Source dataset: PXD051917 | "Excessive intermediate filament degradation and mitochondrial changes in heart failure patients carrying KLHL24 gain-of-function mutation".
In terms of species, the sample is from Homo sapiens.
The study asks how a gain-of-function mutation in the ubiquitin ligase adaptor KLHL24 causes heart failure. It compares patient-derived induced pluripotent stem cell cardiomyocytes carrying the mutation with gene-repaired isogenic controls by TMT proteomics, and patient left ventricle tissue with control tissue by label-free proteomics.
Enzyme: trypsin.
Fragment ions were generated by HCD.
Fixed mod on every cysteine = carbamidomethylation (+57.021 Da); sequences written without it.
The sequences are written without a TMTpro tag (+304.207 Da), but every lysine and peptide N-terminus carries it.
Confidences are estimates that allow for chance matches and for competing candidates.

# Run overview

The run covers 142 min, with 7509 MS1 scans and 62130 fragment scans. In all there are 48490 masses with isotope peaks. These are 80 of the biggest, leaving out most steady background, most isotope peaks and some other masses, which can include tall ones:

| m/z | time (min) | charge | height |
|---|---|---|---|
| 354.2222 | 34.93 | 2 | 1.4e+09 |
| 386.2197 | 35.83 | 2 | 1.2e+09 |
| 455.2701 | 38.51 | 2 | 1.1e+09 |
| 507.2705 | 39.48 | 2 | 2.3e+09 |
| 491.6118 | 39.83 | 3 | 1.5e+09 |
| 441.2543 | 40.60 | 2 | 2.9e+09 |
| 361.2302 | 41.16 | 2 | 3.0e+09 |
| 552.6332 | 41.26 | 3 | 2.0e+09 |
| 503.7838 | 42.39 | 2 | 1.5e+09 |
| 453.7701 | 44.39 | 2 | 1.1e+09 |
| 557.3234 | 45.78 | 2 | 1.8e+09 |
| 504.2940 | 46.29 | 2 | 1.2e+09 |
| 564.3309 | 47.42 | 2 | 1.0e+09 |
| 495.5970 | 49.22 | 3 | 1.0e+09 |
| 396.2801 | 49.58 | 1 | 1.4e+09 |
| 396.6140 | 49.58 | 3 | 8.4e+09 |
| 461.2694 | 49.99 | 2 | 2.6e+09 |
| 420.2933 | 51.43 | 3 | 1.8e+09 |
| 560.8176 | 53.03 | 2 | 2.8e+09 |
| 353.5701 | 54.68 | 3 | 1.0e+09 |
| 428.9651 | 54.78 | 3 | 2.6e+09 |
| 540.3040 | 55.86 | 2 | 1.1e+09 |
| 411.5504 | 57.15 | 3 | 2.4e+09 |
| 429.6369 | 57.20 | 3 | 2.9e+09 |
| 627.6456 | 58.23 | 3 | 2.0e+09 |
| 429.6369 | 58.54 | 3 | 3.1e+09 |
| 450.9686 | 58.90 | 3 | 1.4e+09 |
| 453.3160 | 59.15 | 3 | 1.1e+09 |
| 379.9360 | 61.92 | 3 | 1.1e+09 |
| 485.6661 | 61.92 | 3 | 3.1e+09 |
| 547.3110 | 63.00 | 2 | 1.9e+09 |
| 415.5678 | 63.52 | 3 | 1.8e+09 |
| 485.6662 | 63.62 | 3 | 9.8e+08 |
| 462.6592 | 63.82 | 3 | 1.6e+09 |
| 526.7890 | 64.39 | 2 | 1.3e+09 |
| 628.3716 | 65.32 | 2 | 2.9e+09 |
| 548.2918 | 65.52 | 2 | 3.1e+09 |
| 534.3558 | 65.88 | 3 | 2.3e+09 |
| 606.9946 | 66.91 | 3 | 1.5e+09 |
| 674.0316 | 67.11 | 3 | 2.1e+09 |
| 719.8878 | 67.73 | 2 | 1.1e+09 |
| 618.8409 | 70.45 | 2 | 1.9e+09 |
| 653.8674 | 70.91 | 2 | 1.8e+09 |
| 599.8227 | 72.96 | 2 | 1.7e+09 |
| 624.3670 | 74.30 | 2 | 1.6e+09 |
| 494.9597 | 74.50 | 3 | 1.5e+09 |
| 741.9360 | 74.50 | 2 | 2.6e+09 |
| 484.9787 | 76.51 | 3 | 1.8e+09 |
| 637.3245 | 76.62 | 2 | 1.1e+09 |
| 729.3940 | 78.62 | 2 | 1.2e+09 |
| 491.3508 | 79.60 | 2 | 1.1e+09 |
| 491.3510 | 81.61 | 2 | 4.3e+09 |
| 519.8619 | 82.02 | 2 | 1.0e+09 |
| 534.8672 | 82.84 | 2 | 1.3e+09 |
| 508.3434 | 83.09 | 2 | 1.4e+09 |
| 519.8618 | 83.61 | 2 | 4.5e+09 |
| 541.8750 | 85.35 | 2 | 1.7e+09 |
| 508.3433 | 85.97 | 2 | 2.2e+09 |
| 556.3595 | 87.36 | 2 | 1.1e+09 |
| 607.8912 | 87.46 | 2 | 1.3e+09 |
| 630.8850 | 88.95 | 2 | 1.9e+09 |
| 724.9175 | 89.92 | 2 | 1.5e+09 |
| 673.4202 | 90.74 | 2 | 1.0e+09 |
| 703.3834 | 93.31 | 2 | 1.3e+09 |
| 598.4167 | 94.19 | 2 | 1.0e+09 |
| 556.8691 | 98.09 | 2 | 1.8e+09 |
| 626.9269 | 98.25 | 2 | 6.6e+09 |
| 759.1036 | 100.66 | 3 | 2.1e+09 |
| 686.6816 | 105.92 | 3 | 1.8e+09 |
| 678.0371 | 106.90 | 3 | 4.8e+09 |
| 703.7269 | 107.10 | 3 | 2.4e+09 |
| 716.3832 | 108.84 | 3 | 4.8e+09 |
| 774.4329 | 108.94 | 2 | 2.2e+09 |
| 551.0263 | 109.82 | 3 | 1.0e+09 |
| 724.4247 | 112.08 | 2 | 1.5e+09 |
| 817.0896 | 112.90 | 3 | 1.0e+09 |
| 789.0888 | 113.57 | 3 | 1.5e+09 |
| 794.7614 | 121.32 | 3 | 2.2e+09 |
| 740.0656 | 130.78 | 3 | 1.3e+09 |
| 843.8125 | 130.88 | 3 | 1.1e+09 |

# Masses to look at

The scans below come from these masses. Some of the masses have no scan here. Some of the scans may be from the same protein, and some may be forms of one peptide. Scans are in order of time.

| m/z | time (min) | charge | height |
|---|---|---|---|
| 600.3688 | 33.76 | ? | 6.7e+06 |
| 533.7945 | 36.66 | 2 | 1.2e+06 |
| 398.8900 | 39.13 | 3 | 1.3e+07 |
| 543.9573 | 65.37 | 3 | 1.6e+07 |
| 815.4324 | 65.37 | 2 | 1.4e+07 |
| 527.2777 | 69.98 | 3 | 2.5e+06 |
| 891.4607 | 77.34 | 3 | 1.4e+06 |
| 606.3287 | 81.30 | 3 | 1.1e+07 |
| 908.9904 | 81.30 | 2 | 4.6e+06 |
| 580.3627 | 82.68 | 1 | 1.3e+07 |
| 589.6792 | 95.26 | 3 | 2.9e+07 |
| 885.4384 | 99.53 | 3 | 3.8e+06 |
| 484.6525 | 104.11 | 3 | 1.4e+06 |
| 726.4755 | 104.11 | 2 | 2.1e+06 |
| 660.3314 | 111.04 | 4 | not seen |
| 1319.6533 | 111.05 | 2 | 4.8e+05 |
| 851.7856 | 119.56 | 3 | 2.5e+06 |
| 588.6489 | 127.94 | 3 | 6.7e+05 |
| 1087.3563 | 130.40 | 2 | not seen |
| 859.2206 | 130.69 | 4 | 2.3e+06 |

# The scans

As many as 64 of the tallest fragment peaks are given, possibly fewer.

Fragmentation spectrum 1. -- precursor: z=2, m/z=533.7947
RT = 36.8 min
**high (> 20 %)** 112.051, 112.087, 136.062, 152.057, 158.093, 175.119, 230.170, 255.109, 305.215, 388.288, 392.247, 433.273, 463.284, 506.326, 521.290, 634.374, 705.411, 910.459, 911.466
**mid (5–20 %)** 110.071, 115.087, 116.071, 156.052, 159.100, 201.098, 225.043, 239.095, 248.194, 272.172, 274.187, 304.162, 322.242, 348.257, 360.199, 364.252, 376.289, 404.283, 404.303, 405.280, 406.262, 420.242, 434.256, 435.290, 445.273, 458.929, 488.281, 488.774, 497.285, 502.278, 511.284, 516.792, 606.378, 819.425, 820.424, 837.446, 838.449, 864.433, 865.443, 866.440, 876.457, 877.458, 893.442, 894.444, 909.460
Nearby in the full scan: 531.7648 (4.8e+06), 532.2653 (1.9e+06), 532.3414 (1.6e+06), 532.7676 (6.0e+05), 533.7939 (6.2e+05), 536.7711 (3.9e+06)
Proposed sequence: VSSEQGR
P(correct): 80%
Lower-ranked matches: something else (prob. 20%)
Fragment assignments: 112.087 is R-NH3 immonium, 158.093 is y1-NH3, 175.119 is y1, 305.215 is cleaved tag, 360.199 is y3, 376.289 is a1, 404.283 is b1

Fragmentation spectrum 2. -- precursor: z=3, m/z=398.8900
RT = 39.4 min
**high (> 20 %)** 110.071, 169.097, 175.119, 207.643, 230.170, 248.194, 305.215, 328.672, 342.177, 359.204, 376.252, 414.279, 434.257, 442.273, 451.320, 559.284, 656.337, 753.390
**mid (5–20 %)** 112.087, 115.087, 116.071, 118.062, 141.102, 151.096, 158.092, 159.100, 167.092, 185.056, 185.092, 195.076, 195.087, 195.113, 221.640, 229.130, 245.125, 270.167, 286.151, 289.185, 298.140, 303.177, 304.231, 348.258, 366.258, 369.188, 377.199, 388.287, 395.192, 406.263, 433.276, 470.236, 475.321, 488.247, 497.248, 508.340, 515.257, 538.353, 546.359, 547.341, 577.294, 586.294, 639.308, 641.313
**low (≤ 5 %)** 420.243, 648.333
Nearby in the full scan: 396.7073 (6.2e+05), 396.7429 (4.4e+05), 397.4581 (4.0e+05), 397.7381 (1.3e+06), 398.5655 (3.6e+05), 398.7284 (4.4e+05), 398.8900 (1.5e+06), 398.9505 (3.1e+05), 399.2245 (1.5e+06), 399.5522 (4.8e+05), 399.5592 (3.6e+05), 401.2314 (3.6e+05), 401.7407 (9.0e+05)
Proposed sequence: HPPAEPSR
P(correct): 99%
Fragment assignments: 110.071 is H immonium, 112.087 is R-NH3 immonium, 141.102 is int PA-CO, 158.092 is y1-NH3, 169.097 is int PA, 175.119 is y1, 185.092 is int PS, 195.113 is int PP, 221.640 is b1++, 245.125 is y2-NH3, 270.167 is b2++, 298.140 is int PAE, 305.215 is cleaved tag, 328.672 is y6++, 342.177 is y3-NH3, 359.204 is y3, 377.199 is y7++, 395.192 is int PPAE, 414.279 is a1, 442.273 is b1, 470.236 is y4-H2O, 488.247 is y4, 559.284 is y5, 639.308 is y6-NH3, 656.337 is y6, 753.390 is y7

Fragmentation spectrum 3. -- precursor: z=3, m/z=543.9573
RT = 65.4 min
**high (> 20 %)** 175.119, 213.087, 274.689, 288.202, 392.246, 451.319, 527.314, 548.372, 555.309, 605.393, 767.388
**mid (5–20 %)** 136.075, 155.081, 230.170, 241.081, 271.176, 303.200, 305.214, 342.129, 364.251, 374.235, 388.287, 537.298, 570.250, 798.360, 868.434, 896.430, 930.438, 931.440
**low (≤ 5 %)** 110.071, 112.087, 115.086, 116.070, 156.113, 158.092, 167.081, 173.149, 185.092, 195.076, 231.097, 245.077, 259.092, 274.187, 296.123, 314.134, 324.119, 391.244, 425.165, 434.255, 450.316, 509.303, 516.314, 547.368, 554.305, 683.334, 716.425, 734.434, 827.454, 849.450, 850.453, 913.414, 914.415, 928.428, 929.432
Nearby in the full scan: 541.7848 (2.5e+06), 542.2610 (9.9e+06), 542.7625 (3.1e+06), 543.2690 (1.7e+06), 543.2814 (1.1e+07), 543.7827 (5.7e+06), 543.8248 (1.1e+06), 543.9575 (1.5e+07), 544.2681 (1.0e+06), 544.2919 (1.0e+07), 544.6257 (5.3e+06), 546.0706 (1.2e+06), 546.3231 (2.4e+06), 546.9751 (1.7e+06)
Proposed sequence: SYPDEEGPK
P(correct): 99%
Fragment assignments: 136.075 is Y immonium, 155.081 is int GP, 185.092 is int PD-CO, 213.087 is int PD, 231.097 is int EE-CO, 241.081 is int EE-H2O, 245.077 is int DE, 259.092 is int EE, 274.689 is y2++, 303.200 is y3++, 305.214 is cleaved tag, 324.119 is int PDE-H2O, 342.129 is int PDE, 364.251 is a1, 392.246 is b1, 451.319 is y1, 527.314 is a2, 537.298 is b2-H2O, 548.372 is y2, 555.309 is b2, 605.393 is y3, 716.425 is y4-H2O, 734.434 is y4, 767.388 is b4, 868.434 is a5, 896.430 is b5

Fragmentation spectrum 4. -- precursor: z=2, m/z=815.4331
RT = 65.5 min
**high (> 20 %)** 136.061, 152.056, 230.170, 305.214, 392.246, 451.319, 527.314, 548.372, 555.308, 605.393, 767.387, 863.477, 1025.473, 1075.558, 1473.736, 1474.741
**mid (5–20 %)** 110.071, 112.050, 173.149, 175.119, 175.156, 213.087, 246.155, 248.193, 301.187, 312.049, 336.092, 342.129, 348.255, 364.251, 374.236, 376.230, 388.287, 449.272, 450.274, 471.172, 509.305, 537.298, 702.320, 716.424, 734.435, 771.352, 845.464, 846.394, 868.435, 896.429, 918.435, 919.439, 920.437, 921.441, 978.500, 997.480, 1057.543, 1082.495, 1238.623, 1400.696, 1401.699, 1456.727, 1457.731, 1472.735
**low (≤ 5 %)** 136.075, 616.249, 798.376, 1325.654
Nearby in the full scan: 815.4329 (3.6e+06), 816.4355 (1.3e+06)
The same neutral mass as scan 3, at another charge and at about the same time. Recurring here: that scan's b1, b2, b4, b5, y1, y2, y3 and y4.
Proposed sequence: SYPDEEGPK
P(correct): 99%
Fragment assignments: 136.075 is Y immonium, 213.087 is int PD, 305.214 is cleaved tag, 342.129 is int PDE, 364.251 is a1, 392.246 is b1, 451.319 is y1, 471.172 is int PDEE, 527.314 is a2, 537.298 is b2-H2O, 548.372 is y2, 555.308 is b2, 605.393 is y3, 716.424 is y4-H2O, 734.435 is y4, 767.387 is b4, 845.464 is y5-H2O, 863.477 is y5, 868.435 is a5, 896.429 is b5, 978.500 is y6, 997.480 is a6, 1025.473 is b6, 1057.543 is y7-H2O, 1075.558 is y7, 1082.495 is b7, 1238.623 is y8

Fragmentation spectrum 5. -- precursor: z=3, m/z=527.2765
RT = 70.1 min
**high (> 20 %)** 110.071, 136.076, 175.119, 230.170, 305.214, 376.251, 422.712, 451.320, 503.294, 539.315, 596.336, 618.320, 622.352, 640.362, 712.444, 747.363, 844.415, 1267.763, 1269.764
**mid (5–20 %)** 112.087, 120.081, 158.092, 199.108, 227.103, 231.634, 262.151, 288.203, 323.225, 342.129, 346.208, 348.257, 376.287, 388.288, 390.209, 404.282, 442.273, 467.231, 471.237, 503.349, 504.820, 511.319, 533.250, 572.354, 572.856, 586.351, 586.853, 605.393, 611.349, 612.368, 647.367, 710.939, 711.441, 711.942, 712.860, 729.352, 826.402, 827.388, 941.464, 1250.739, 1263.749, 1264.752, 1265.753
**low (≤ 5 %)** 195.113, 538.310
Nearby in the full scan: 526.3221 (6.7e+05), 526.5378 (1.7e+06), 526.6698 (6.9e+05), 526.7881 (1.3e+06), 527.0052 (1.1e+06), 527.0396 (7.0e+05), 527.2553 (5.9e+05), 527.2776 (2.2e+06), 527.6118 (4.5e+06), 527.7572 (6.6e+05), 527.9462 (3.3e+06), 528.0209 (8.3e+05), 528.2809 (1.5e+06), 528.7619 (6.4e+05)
Proposed sequence: VGADLQDDMRR
P(correct): 30%
Lower-ranked matches: something else (prob. 70%)
Fragment assignments: 112.087 is R-NH3 immonium, 158.092 is y1-NH3, 175.119 is y1, 231.634 is y3++, 305.214 is cleaved tag, 376.287 is a1, 404.282 is b1, 467.231 is y7++, 647.367 is b4

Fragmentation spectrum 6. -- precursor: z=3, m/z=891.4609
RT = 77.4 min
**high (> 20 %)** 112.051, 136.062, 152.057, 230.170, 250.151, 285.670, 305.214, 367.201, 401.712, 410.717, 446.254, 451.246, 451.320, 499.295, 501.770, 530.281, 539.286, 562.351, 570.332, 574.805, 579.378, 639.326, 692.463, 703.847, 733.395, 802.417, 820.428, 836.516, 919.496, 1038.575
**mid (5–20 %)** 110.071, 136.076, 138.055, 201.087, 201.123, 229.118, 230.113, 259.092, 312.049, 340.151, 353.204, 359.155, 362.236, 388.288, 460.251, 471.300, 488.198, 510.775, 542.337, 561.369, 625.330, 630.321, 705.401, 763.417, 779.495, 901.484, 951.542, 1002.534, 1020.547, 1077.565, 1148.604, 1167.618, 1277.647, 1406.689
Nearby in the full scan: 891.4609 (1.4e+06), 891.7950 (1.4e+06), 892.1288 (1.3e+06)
Proposed sequence: GHAYSVTGAEEVESN(deam)GSLQK
P(correct): 99%
Fragment assignments: 110.071 is H immonium, 136.076 is Y immonium, 201.087 is int AE, 201.123 is int VT, 229.118 is int EV, 230.113 is int TGA, 250.151 is b2++, 259.092 is int EE, 285.670 is b3++, 305.214 is cleaved tag, 359.155 is int TGAE, 362.236 is b1, 367.201 is b4++, 401.712 is b5-H2O++, 410.717 is b5++, 451.246 is b6-H2O++, 451.320 is y1, 460.251 is b6++, 471.300 is a2, 499.295 is b2, 501.770 is b7-H2O++, 510.775 is b7++, 530.281 is b8-H2O++, 539.286 is b8++, 542.337 is a3, 561.369 is y2-H2O, 562.351 is y2-NH3, 570.332 is b3, 574.805 is b9++, 579.378 is y2, 625.330 is y9-NH3++, 630.321 is b10-H2O++, 639.326 is b10++, 692.463 is y3, 703.847 is b11++, 705.401 is a4, 733.395 is b4, 779.495 is y4, 802.417 is b5-H2O, 820.428 is b5, 836.516 is y5, 901.484 is b6-H2O, 919.496 is b6, 951.542 is y6, 1002.534 is b7-H2O, 1020.547 is b7, 1038.575 is y7, 1077.565 is b8, 1148.604 is b9, 1167.618 is y8, 1277.647 is b10, 1406.689 is b11

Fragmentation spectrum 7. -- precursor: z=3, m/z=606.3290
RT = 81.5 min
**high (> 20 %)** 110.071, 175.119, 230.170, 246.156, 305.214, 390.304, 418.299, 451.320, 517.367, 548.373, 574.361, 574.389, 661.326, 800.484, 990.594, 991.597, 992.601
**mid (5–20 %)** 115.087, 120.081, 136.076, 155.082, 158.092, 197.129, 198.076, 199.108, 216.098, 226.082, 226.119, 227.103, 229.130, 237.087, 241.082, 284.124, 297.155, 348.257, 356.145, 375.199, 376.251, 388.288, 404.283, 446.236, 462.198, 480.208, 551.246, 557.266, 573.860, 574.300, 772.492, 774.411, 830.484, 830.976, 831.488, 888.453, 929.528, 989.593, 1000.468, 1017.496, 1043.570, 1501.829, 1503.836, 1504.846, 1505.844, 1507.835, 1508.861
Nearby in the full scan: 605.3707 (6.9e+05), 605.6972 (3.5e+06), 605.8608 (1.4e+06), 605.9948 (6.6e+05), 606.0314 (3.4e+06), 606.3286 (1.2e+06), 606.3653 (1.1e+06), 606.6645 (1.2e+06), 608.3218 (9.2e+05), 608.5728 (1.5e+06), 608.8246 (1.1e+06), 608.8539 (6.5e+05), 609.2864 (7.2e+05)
Proposed sequence: IVGPEENLSQAEAR
P(correct): 99%
Fragment assignments: 155.082 is int GP, 158.092 is y1-NH3, 175.119 is y1, 199.108 is int PE-CO, 216.098 is int SQ, 227.103 is int PE, 229.130 is y2-NH3, 246.156 is y2, 284.124 is int GPE, 305.214 is cleaved tag, 356.145 is int PEE, 375.199 is y3, 390.304 is a1, 418.299 is b1, 446.236 is y4, 517.367 is b2, 557.266 is y5-NH3, 574.300 is y5, 574.389 is b3, 661.326 is y6, 772.492 is a5, 774.411 is y7, 800.484 is b5, 888.453 is y8, 929.528 is b6, 1000.468 is y9-NH3, 1017.496 is y9, 1043.570 is b7

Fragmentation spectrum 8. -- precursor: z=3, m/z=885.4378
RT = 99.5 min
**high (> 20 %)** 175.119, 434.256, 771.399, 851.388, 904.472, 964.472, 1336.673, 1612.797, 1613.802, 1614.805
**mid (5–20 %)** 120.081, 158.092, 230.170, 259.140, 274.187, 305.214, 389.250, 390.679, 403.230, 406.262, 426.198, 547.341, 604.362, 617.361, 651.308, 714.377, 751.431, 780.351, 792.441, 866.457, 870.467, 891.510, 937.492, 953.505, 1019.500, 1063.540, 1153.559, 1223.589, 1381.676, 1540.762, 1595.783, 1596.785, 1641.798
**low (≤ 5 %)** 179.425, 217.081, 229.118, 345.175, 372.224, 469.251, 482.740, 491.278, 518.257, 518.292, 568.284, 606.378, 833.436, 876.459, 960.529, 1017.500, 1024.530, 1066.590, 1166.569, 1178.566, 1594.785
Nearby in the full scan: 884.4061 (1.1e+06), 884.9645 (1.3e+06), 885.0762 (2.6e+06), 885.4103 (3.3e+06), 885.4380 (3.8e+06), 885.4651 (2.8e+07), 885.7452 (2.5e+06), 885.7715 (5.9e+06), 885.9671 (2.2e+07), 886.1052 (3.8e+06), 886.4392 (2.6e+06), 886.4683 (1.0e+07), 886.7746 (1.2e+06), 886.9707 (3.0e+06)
Proposed sequence: EGCEAIVDTGTSLM(ox)VGPVDEVR
P(correct): 99%
Fragment assignments: 158.092 is y1-NH3, 175.119 is y1, 274.187 is y2, 305.214 is cleaved tag, 403.230 is y3, 406.262 is a1, 434.256 is b1, 491.278 is b2, 518.257 is y4, 651.308 is b3, 714.377 is y6, 771.399 is y7, 780.351 is b4, 851.388 is b5, 870.467 is y8, 953.505 is y9-CH4SO, 964.472 is b6, 1017.500 is y9, 1063.540 is b7, 1066.590 is y10-CH4SO, 1178.566 is b8
Probable second peptide in the scan: ELGFDASEVELTR (2+, m/z 885.47): 389.250 is y3, 518.292 is y4, 547.341 is b2, 604.362 is b3, 617.361 is y5, 751.431 is b4, 833.436 is y7, 866.457 is b5, 904.472 is y8, 937.492 is b6, 1019.500 is y9, 1024.530 is b7, 1166.569 is y10, 1223.589 is y11, 1336.673 is y12, 1381.676 is b10

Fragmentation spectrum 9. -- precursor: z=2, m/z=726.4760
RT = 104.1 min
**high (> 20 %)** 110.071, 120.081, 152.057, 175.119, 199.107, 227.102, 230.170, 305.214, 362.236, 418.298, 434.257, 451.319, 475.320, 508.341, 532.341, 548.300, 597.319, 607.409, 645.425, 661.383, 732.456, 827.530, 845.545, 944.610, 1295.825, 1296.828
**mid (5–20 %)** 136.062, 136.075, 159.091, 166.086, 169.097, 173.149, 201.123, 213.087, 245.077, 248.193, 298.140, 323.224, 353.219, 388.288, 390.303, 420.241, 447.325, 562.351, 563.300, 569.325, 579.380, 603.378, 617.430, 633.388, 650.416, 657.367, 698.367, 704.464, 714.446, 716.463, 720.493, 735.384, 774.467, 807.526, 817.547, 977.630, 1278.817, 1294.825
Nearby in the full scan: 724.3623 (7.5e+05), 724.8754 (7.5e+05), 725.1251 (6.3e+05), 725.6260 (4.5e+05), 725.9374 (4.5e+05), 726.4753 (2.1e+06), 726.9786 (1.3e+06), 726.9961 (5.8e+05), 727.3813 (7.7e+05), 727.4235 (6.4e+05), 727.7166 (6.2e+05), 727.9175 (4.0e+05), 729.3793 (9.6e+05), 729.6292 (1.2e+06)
Proposed sequence: GLGLSIVGK
P(correct): 99%
Fragment assignments: 305.214 is cleaved tag, 362.236 is b1, 447.325 is a2, 451.319 is y1, 475.320 is b2, 508.341 is y2, 532.341 is b3, 607.409 is y3, 617.430 is a4, 645.425 is b4, 704.464 is a5, 714.446 is b5-H2O, 720.493 is y4, 732.456 is b5, 807.526 is y5, 817.547 is a6, 827.530 is b6-H2O, 845.545 is b6, 944.610 is b7, 977.630 is y7

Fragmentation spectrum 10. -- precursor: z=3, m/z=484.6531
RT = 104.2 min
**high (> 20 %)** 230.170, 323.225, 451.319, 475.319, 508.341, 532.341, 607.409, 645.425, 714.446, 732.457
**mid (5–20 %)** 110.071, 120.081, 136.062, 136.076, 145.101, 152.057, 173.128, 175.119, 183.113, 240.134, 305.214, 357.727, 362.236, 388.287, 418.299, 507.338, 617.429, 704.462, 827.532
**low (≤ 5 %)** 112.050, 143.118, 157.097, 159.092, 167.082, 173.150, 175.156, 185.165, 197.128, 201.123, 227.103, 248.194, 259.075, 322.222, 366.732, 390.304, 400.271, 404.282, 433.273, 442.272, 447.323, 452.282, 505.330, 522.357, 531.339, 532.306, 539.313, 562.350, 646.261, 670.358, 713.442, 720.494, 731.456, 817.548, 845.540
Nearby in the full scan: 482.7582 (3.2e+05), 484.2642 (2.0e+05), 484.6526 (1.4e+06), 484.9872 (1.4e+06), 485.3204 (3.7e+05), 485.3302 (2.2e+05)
The same neutral mass as scan 9, in a different charge state and at about the same time. Shared peaks include scan 9's b3, b4, b5, b6, y1, y2, y3 and y4.
Proposed sequence: GLGLSIVGK
P(correct): 99%
Fragment assignments: 157.097 is int VG, 173.128 is int LS-CO, 183.113 is int LS-H2O, 201.123 is int LS, 305.214 is cleaved tag, 362.236 is b1, 447.323 is a2, 451.319 is y1, 475.319 is b2, 508.341 is y2, 532.341 is b3, 607.409 is y3, 617.429 is a4, 645.425 is b4, 704.462 is a5, 714.446 is b5-H2O, 720.494 is y4, 732.457 is b5, 817.548 is a6, 827.532 is b6-H2O, 845.540 is b6

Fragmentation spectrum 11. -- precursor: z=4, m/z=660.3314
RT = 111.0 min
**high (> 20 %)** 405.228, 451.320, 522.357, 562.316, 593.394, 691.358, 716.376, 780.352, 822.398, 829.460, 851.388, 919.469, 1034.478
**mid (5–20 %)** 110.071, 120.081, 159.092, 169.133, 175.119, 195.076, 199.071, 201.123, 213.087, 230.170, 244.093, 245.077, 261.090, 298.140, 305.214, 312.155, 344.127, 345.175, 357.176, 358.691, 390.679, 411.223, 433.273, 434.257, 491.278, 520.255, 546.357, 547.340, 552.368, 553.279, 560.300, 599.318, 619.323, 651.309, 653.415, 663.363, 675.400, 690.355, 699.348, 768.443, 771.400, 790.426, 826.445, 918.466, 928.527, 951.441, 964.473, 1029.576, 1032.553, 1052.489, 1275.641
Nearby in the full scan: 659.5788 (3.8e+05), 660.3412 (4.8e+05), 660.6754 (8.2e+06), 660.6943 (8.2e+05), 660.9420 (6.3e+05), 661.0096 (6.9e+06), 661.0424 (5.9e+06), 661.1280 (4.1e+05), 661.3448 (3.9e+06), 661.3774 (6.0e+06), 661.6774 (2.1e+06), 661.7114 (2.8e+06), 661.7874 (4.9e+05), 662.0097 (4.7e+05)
Relative to scan 8, the neutral mass is about 16.00 Da lighter. The peaks in common include scan 8's b1, b2, b3, b4, b5, b6, y1 and y7.
Proposed sequence: EGCEAIVDTGTSLMVGPVDEVR
P(correct): 90%
Fragment assignments: 175.119 is y1, 305.214 is cleaved tag, 434.257 is b1, 491.278 is b2, 599.318 is y5-H2O, 651.309 is b3, 771.400 is y7, 780.352 is b4, 851.388 is b5, 964.473 is b6
Probable second peptide in the scan: GAEEMETVIPVDVMR (3+, m/z 660.67): 405.228 is y3, 433.273 is b2, 520.255 is y4, 562.316 is b3, 619.323 is y5, 691.358 is b4, 716.376 is y6, 822.398 is b5, 829.460 is y7, 928.527 is y8, 951.441 is b6, 1029.576 is y9, 1052.489 is b7

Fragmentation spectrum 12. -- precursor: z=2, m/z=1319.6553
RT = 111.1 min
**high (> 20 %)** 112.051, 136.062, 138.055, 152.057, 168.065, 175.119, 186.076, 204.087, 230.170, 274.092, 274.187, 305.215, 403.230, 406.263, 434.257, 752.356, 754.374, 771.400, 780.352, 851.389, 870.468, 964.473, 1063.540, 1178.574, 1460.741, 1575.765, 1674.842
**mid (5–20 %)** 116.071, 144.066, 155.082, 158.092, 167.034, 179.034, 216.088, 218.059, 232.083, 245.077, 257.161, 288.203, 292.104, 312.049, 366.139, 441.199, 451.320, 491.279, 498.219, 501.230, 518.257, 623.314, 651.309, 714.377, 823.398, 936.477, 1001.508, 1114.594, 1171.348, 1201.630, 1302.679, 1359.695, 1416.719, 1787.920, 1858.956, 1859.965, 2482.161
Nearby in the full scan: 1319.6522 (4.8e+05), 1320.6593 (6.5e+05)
The same neutral mass as scan 11, at another charge and at about the same time. Recurring here: scan 11's b1, b2, b3, b4, b5, b6, y1 and y7.
Proposed sequence: EGCEAIVDTGTSLMVGPVDEVR
P(correct): 99%
Fragment assignments: 155.082 is int GP, 158.092 is y1-NH3, 175.119 is y1, 218.059 is int GC, 245.077 is int DE, 257.161 is y2-NH3, 274.187 is y2, 305.215 is cleaved tag, 403.230 is y3, 406.263 is a1, 434.257 is b1, 441.199 is int PVDE, 491.279 is b2, 501.230 is y4-NH3, 518.257 is y4, 623.314 is a3, 651.309 is b3, 714.377 is y6, 752.356 is a4, 754.374 is y7-NH3, 771.400 is y7, 780.352 is b4, 823.398 is a5, 851.389 is b5, 870.468 is y8, 936.477 is a6, 964.473 is b6, 1001.508 is y9, 1063.540 is b7, 1114.594 is y10, 1178.574 is b8, 1201.630 is y11, 1302.679 is y12, 1359.695 is y13, 1460.741 is y14, 1575.765 is y15, 1674.842 is y16, 1787.920 is y17, 1858.956 is y18, 1859.965 is y18 isotope

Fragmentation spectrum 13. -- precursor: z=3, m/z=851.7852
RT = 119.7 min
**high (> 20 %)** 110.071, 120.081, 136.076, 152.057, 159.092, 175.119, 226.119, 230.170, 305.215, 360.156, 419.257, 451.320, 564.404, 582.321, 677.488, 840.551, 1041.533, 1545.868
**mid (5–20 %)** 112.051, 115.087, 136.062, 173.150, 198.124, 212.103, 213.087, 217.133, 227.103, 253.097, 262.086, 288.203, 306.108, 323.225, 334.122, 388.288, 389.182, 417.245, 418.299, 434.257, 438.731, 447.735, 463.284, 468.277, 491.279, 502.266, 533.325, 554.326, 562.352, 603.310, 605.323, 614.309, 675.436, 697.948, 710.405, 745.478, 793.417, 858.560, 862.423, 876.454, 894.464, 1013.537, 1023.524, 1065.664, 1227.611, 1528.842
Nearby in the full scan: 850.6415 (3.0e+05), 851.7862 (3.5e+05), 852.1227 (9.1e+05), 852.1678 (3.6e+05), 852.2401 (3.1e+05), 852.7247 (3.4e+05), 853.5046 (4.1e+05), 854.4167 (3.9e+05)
Proposed sequence: NYPNTFWM(ox)NPQYLIK
P(correct): 99%
Fragment assignments: 120.081 is F immonium, 136.076 is Y immonium, 159.092 is W immonium, 198.124 is int PQ-CO, 212.103 is int PN, 226.119 is int PQ, 262.086 is int M(ox)N, 305.215 is cleaved tag, 334.122 is int WM(ox), 389.182 is int PQY, 419.257 is b1, 451.320 is y1, 502.266 is int PQYL, 554.326 is a2, 564.404 is y2, 582.321 is b2, 677.488 is y3, 793.417 is b4, 840.551 is y4, 876.454 is b5-H2O, 894.464 is b5, 1013.537 is a6, 1023.524 is b6-H2O, 1041.533 is b6, 1065.664 is y6, 1227.611 is b7

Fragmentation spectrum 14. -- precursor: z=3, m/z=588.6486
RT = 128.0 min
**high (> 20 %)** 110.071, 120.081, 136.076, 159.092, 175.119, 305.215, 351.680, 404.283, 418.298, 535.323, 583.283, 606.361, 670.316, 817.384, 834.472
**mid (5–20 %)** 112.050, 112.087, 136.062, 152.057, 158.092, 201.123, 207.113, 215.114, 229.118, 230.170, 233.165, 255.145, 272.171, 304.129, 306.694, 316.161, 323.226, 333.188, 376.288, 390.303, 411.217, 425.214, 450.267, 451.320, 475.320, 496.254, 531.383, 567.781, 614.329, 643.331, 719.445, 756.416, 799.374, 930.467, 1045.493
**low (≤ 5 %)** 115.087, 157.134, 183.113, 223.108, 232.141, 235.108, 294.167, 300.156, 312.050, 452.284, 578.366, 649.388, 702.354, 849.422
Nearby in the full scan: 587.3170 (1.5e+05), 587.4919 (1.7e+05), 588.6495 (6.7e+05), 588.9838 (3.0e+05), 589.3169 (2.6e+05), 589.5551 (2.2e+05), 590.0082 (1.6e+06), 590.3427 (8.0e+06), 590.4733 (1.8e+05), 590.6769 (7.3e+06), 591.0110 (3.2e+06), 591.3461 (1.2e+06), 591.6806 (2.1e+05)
Proposed sequence: VMALDIFSSYTGR
P(correct): 99%
Fragment assignments: 112.087 is R-NH3 immonium, 120.081 is F immonium, 136.076 is Y immonium, 158.092 is y1-NH3, 175.119 is y1, 201.123 is int LD-CO, 207.113 is int FS-CO, 215.114 is y2-NH3, 229.118 is int LD, 232.141 is y2, 235.108 is int FS, 300.156 is int ALD, 305.215 is cleaved tag, 316.161 is y3-NH3, 333.188 is y3, 376.288 is a1, 404.283 is b1, 496.254 is y4, 535.323 is b2, 578.366 is a3, 583.283 is y5, 606.361 is b3, 670.316 is y6, 719.445 is b4, 799.374 is y7-H2O, 817.384 is y7, 834.472 is b5, 930.467 is y8, 1045.493 is y9

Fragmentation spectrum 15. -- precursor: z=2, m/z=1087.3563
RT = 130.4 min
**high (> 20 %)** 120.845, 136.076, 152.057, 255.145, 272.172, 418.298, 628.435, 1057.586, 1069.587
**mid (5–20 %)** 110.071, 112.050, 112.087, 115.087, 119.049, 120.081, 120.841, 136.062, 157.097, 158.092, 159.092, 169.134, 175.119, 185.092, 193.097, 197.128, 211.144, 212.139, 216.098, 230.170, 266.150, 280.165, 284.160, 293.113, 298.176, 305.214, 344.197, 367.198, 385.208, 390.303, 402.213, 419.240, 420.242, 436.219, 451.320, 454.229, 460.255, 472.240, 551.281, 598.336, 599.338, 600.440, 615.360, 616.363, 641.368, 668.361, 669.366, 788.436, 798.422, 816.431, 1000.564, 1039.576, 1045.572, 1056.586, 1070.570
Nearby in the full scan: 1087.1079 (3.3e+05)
Proposed sequence: unidentified

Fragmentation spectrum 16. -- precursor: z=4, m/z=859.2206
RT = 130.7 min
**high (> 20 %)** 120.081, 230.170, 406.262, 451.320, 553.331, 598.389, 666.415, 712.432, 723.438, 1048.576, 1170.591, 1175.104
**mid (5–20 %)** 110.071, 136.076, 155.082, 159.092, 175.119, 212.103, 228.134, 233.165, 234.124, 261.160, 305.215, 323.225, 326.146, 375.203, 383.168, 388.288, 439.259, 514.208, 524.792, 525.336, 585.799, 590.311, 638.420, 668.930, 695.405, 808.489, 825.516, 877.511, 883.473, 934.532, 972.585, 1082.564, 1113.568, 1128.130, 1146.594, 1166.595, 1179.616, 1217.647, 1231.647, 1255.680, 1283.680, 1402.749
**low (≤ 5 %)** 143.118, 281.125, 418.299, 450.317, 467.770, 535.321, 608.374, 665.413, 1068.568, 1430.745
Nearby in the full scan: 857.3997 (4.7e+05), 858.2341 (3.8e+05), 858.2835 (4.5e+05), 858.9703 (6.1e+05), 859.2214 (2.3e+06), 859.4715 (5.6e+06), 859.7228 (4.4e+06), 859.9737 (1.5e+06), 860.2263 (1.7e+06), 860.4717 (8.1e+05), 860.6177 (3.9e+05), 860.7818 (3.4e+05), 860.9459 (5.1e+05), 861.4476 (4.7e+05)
Proposed sequence: TFIGPGGNMPGYLRPETAQGIFLNFK
P(correct): 99%
Fragment assignments: 120.081 is F immonium, 136.076 is Y immonium, 155.082 is int GP, 212.103 is int GPG, 228.134 is int LN, 233.165 is int FI-CO, 261.160 is int FI, 305.215 is cleaved tag, 326.146 is int PGGN, 375.203 is int FLN, 406.262 is b1, 451.320 is y1, 525.336 is a2, 535.321 is b2-H2O, 553.331 is b2, 598.389 is y2, 638.420 is a3, 666.415 is b3, 695.405 is y3-NH3, 712.432 is y3, 723.438 is b4, 808.489 is y4-NH3, 825.516 is y4, 877.511 is b6, 883.473 is b14++, 934.532 is b7, 972.585 is y5, 1048.576 is b8, 1082.564 is b18++, 1128.130 is y17++, 1146.594 is b19++, 1166.595 is b20-NH3++, 1175.104 is b20++, 1179.616 is b9, 1231.647 is b21++

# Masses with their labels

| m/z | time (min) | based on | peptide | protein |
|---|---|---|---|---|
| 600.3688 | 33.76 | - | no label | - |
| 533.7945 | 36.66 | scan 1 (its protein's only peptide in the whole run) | VSSEQGR (uncertain) | TANGO6, if the peptide is right (rests on one peptide) |
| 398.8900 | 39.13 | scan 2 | HPPAEPSR | COLGALT1 |
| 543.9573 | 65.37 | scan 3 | SYPDEEGPK | COLGALT1 |
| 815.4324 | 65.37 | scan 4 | SYPDEEGPK | COLGALT1 |
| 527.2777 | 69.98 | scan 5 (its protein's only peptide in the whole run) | VGADLQDDMRR (only a guess) | ENOSF1, if the peptide is right (rests on one peptide) |
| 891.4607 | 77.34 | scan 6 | GHAYSVTGAEEVESN(deam)GSLQK | CAPN2 |
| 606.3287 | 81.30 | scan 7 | IVGPEENLSQAEAR | PLOD2 |
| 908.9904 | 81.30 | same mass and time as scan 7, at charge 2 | IVGPEENLSQAEAR | PLOD2 |
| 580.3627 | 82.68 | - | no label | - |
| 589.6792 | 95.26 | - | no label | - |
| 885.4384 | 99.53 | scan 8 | EGCEAIVDTGTSLM(ox)VGPVDEVR | CTSD |
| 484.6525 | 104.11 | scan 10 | GLGLSIVGK | MPDZ (or a close relative) |
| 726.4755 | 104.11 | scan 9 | GLGLSIVGK | MPDZ (or a close relative) |
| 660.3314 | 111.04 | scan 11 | EGCEAIVDTGTSLMVGPVDEVR | CTSD |
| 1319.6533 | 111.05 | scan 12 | EGCEAIVDTGTSLMVGPVDEVR | CTSD |
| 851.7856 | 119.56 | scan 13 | NYPNTFWM(ox)NPQYLIK | CAPN2 |
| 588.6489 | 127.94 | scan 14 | VMALDIFSSYTGR | MPDZ |
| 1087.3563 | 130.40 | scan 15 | no label | - |
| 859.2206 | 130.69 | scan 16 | TFIGPGGNMPGYLRPETAQGIFLNFK | GARS1 |

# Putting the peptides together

- Scans 2, 3 and 4: 2 peptides of Procollagen galactosyltransferase 1 (COLGALT1, Q8NBJ5). These scans cover residues 125-133 and 319-326 of its 622 residues.
- Scans 6 and 13: 2 peptides of Calpain-2 catalytic subunit (CAPN2, P17655). These scans cover residues 261-280 and 376-390 of its 700 residues.
- Scans 9, 10 and 14: 2 peptides of Multiple PDZ domain protein (MPDZ, O75970). These scans cover residues 1108-1120 and 1735-1743 of its 2070 residues. 1 of the peptides could also come from a close relative.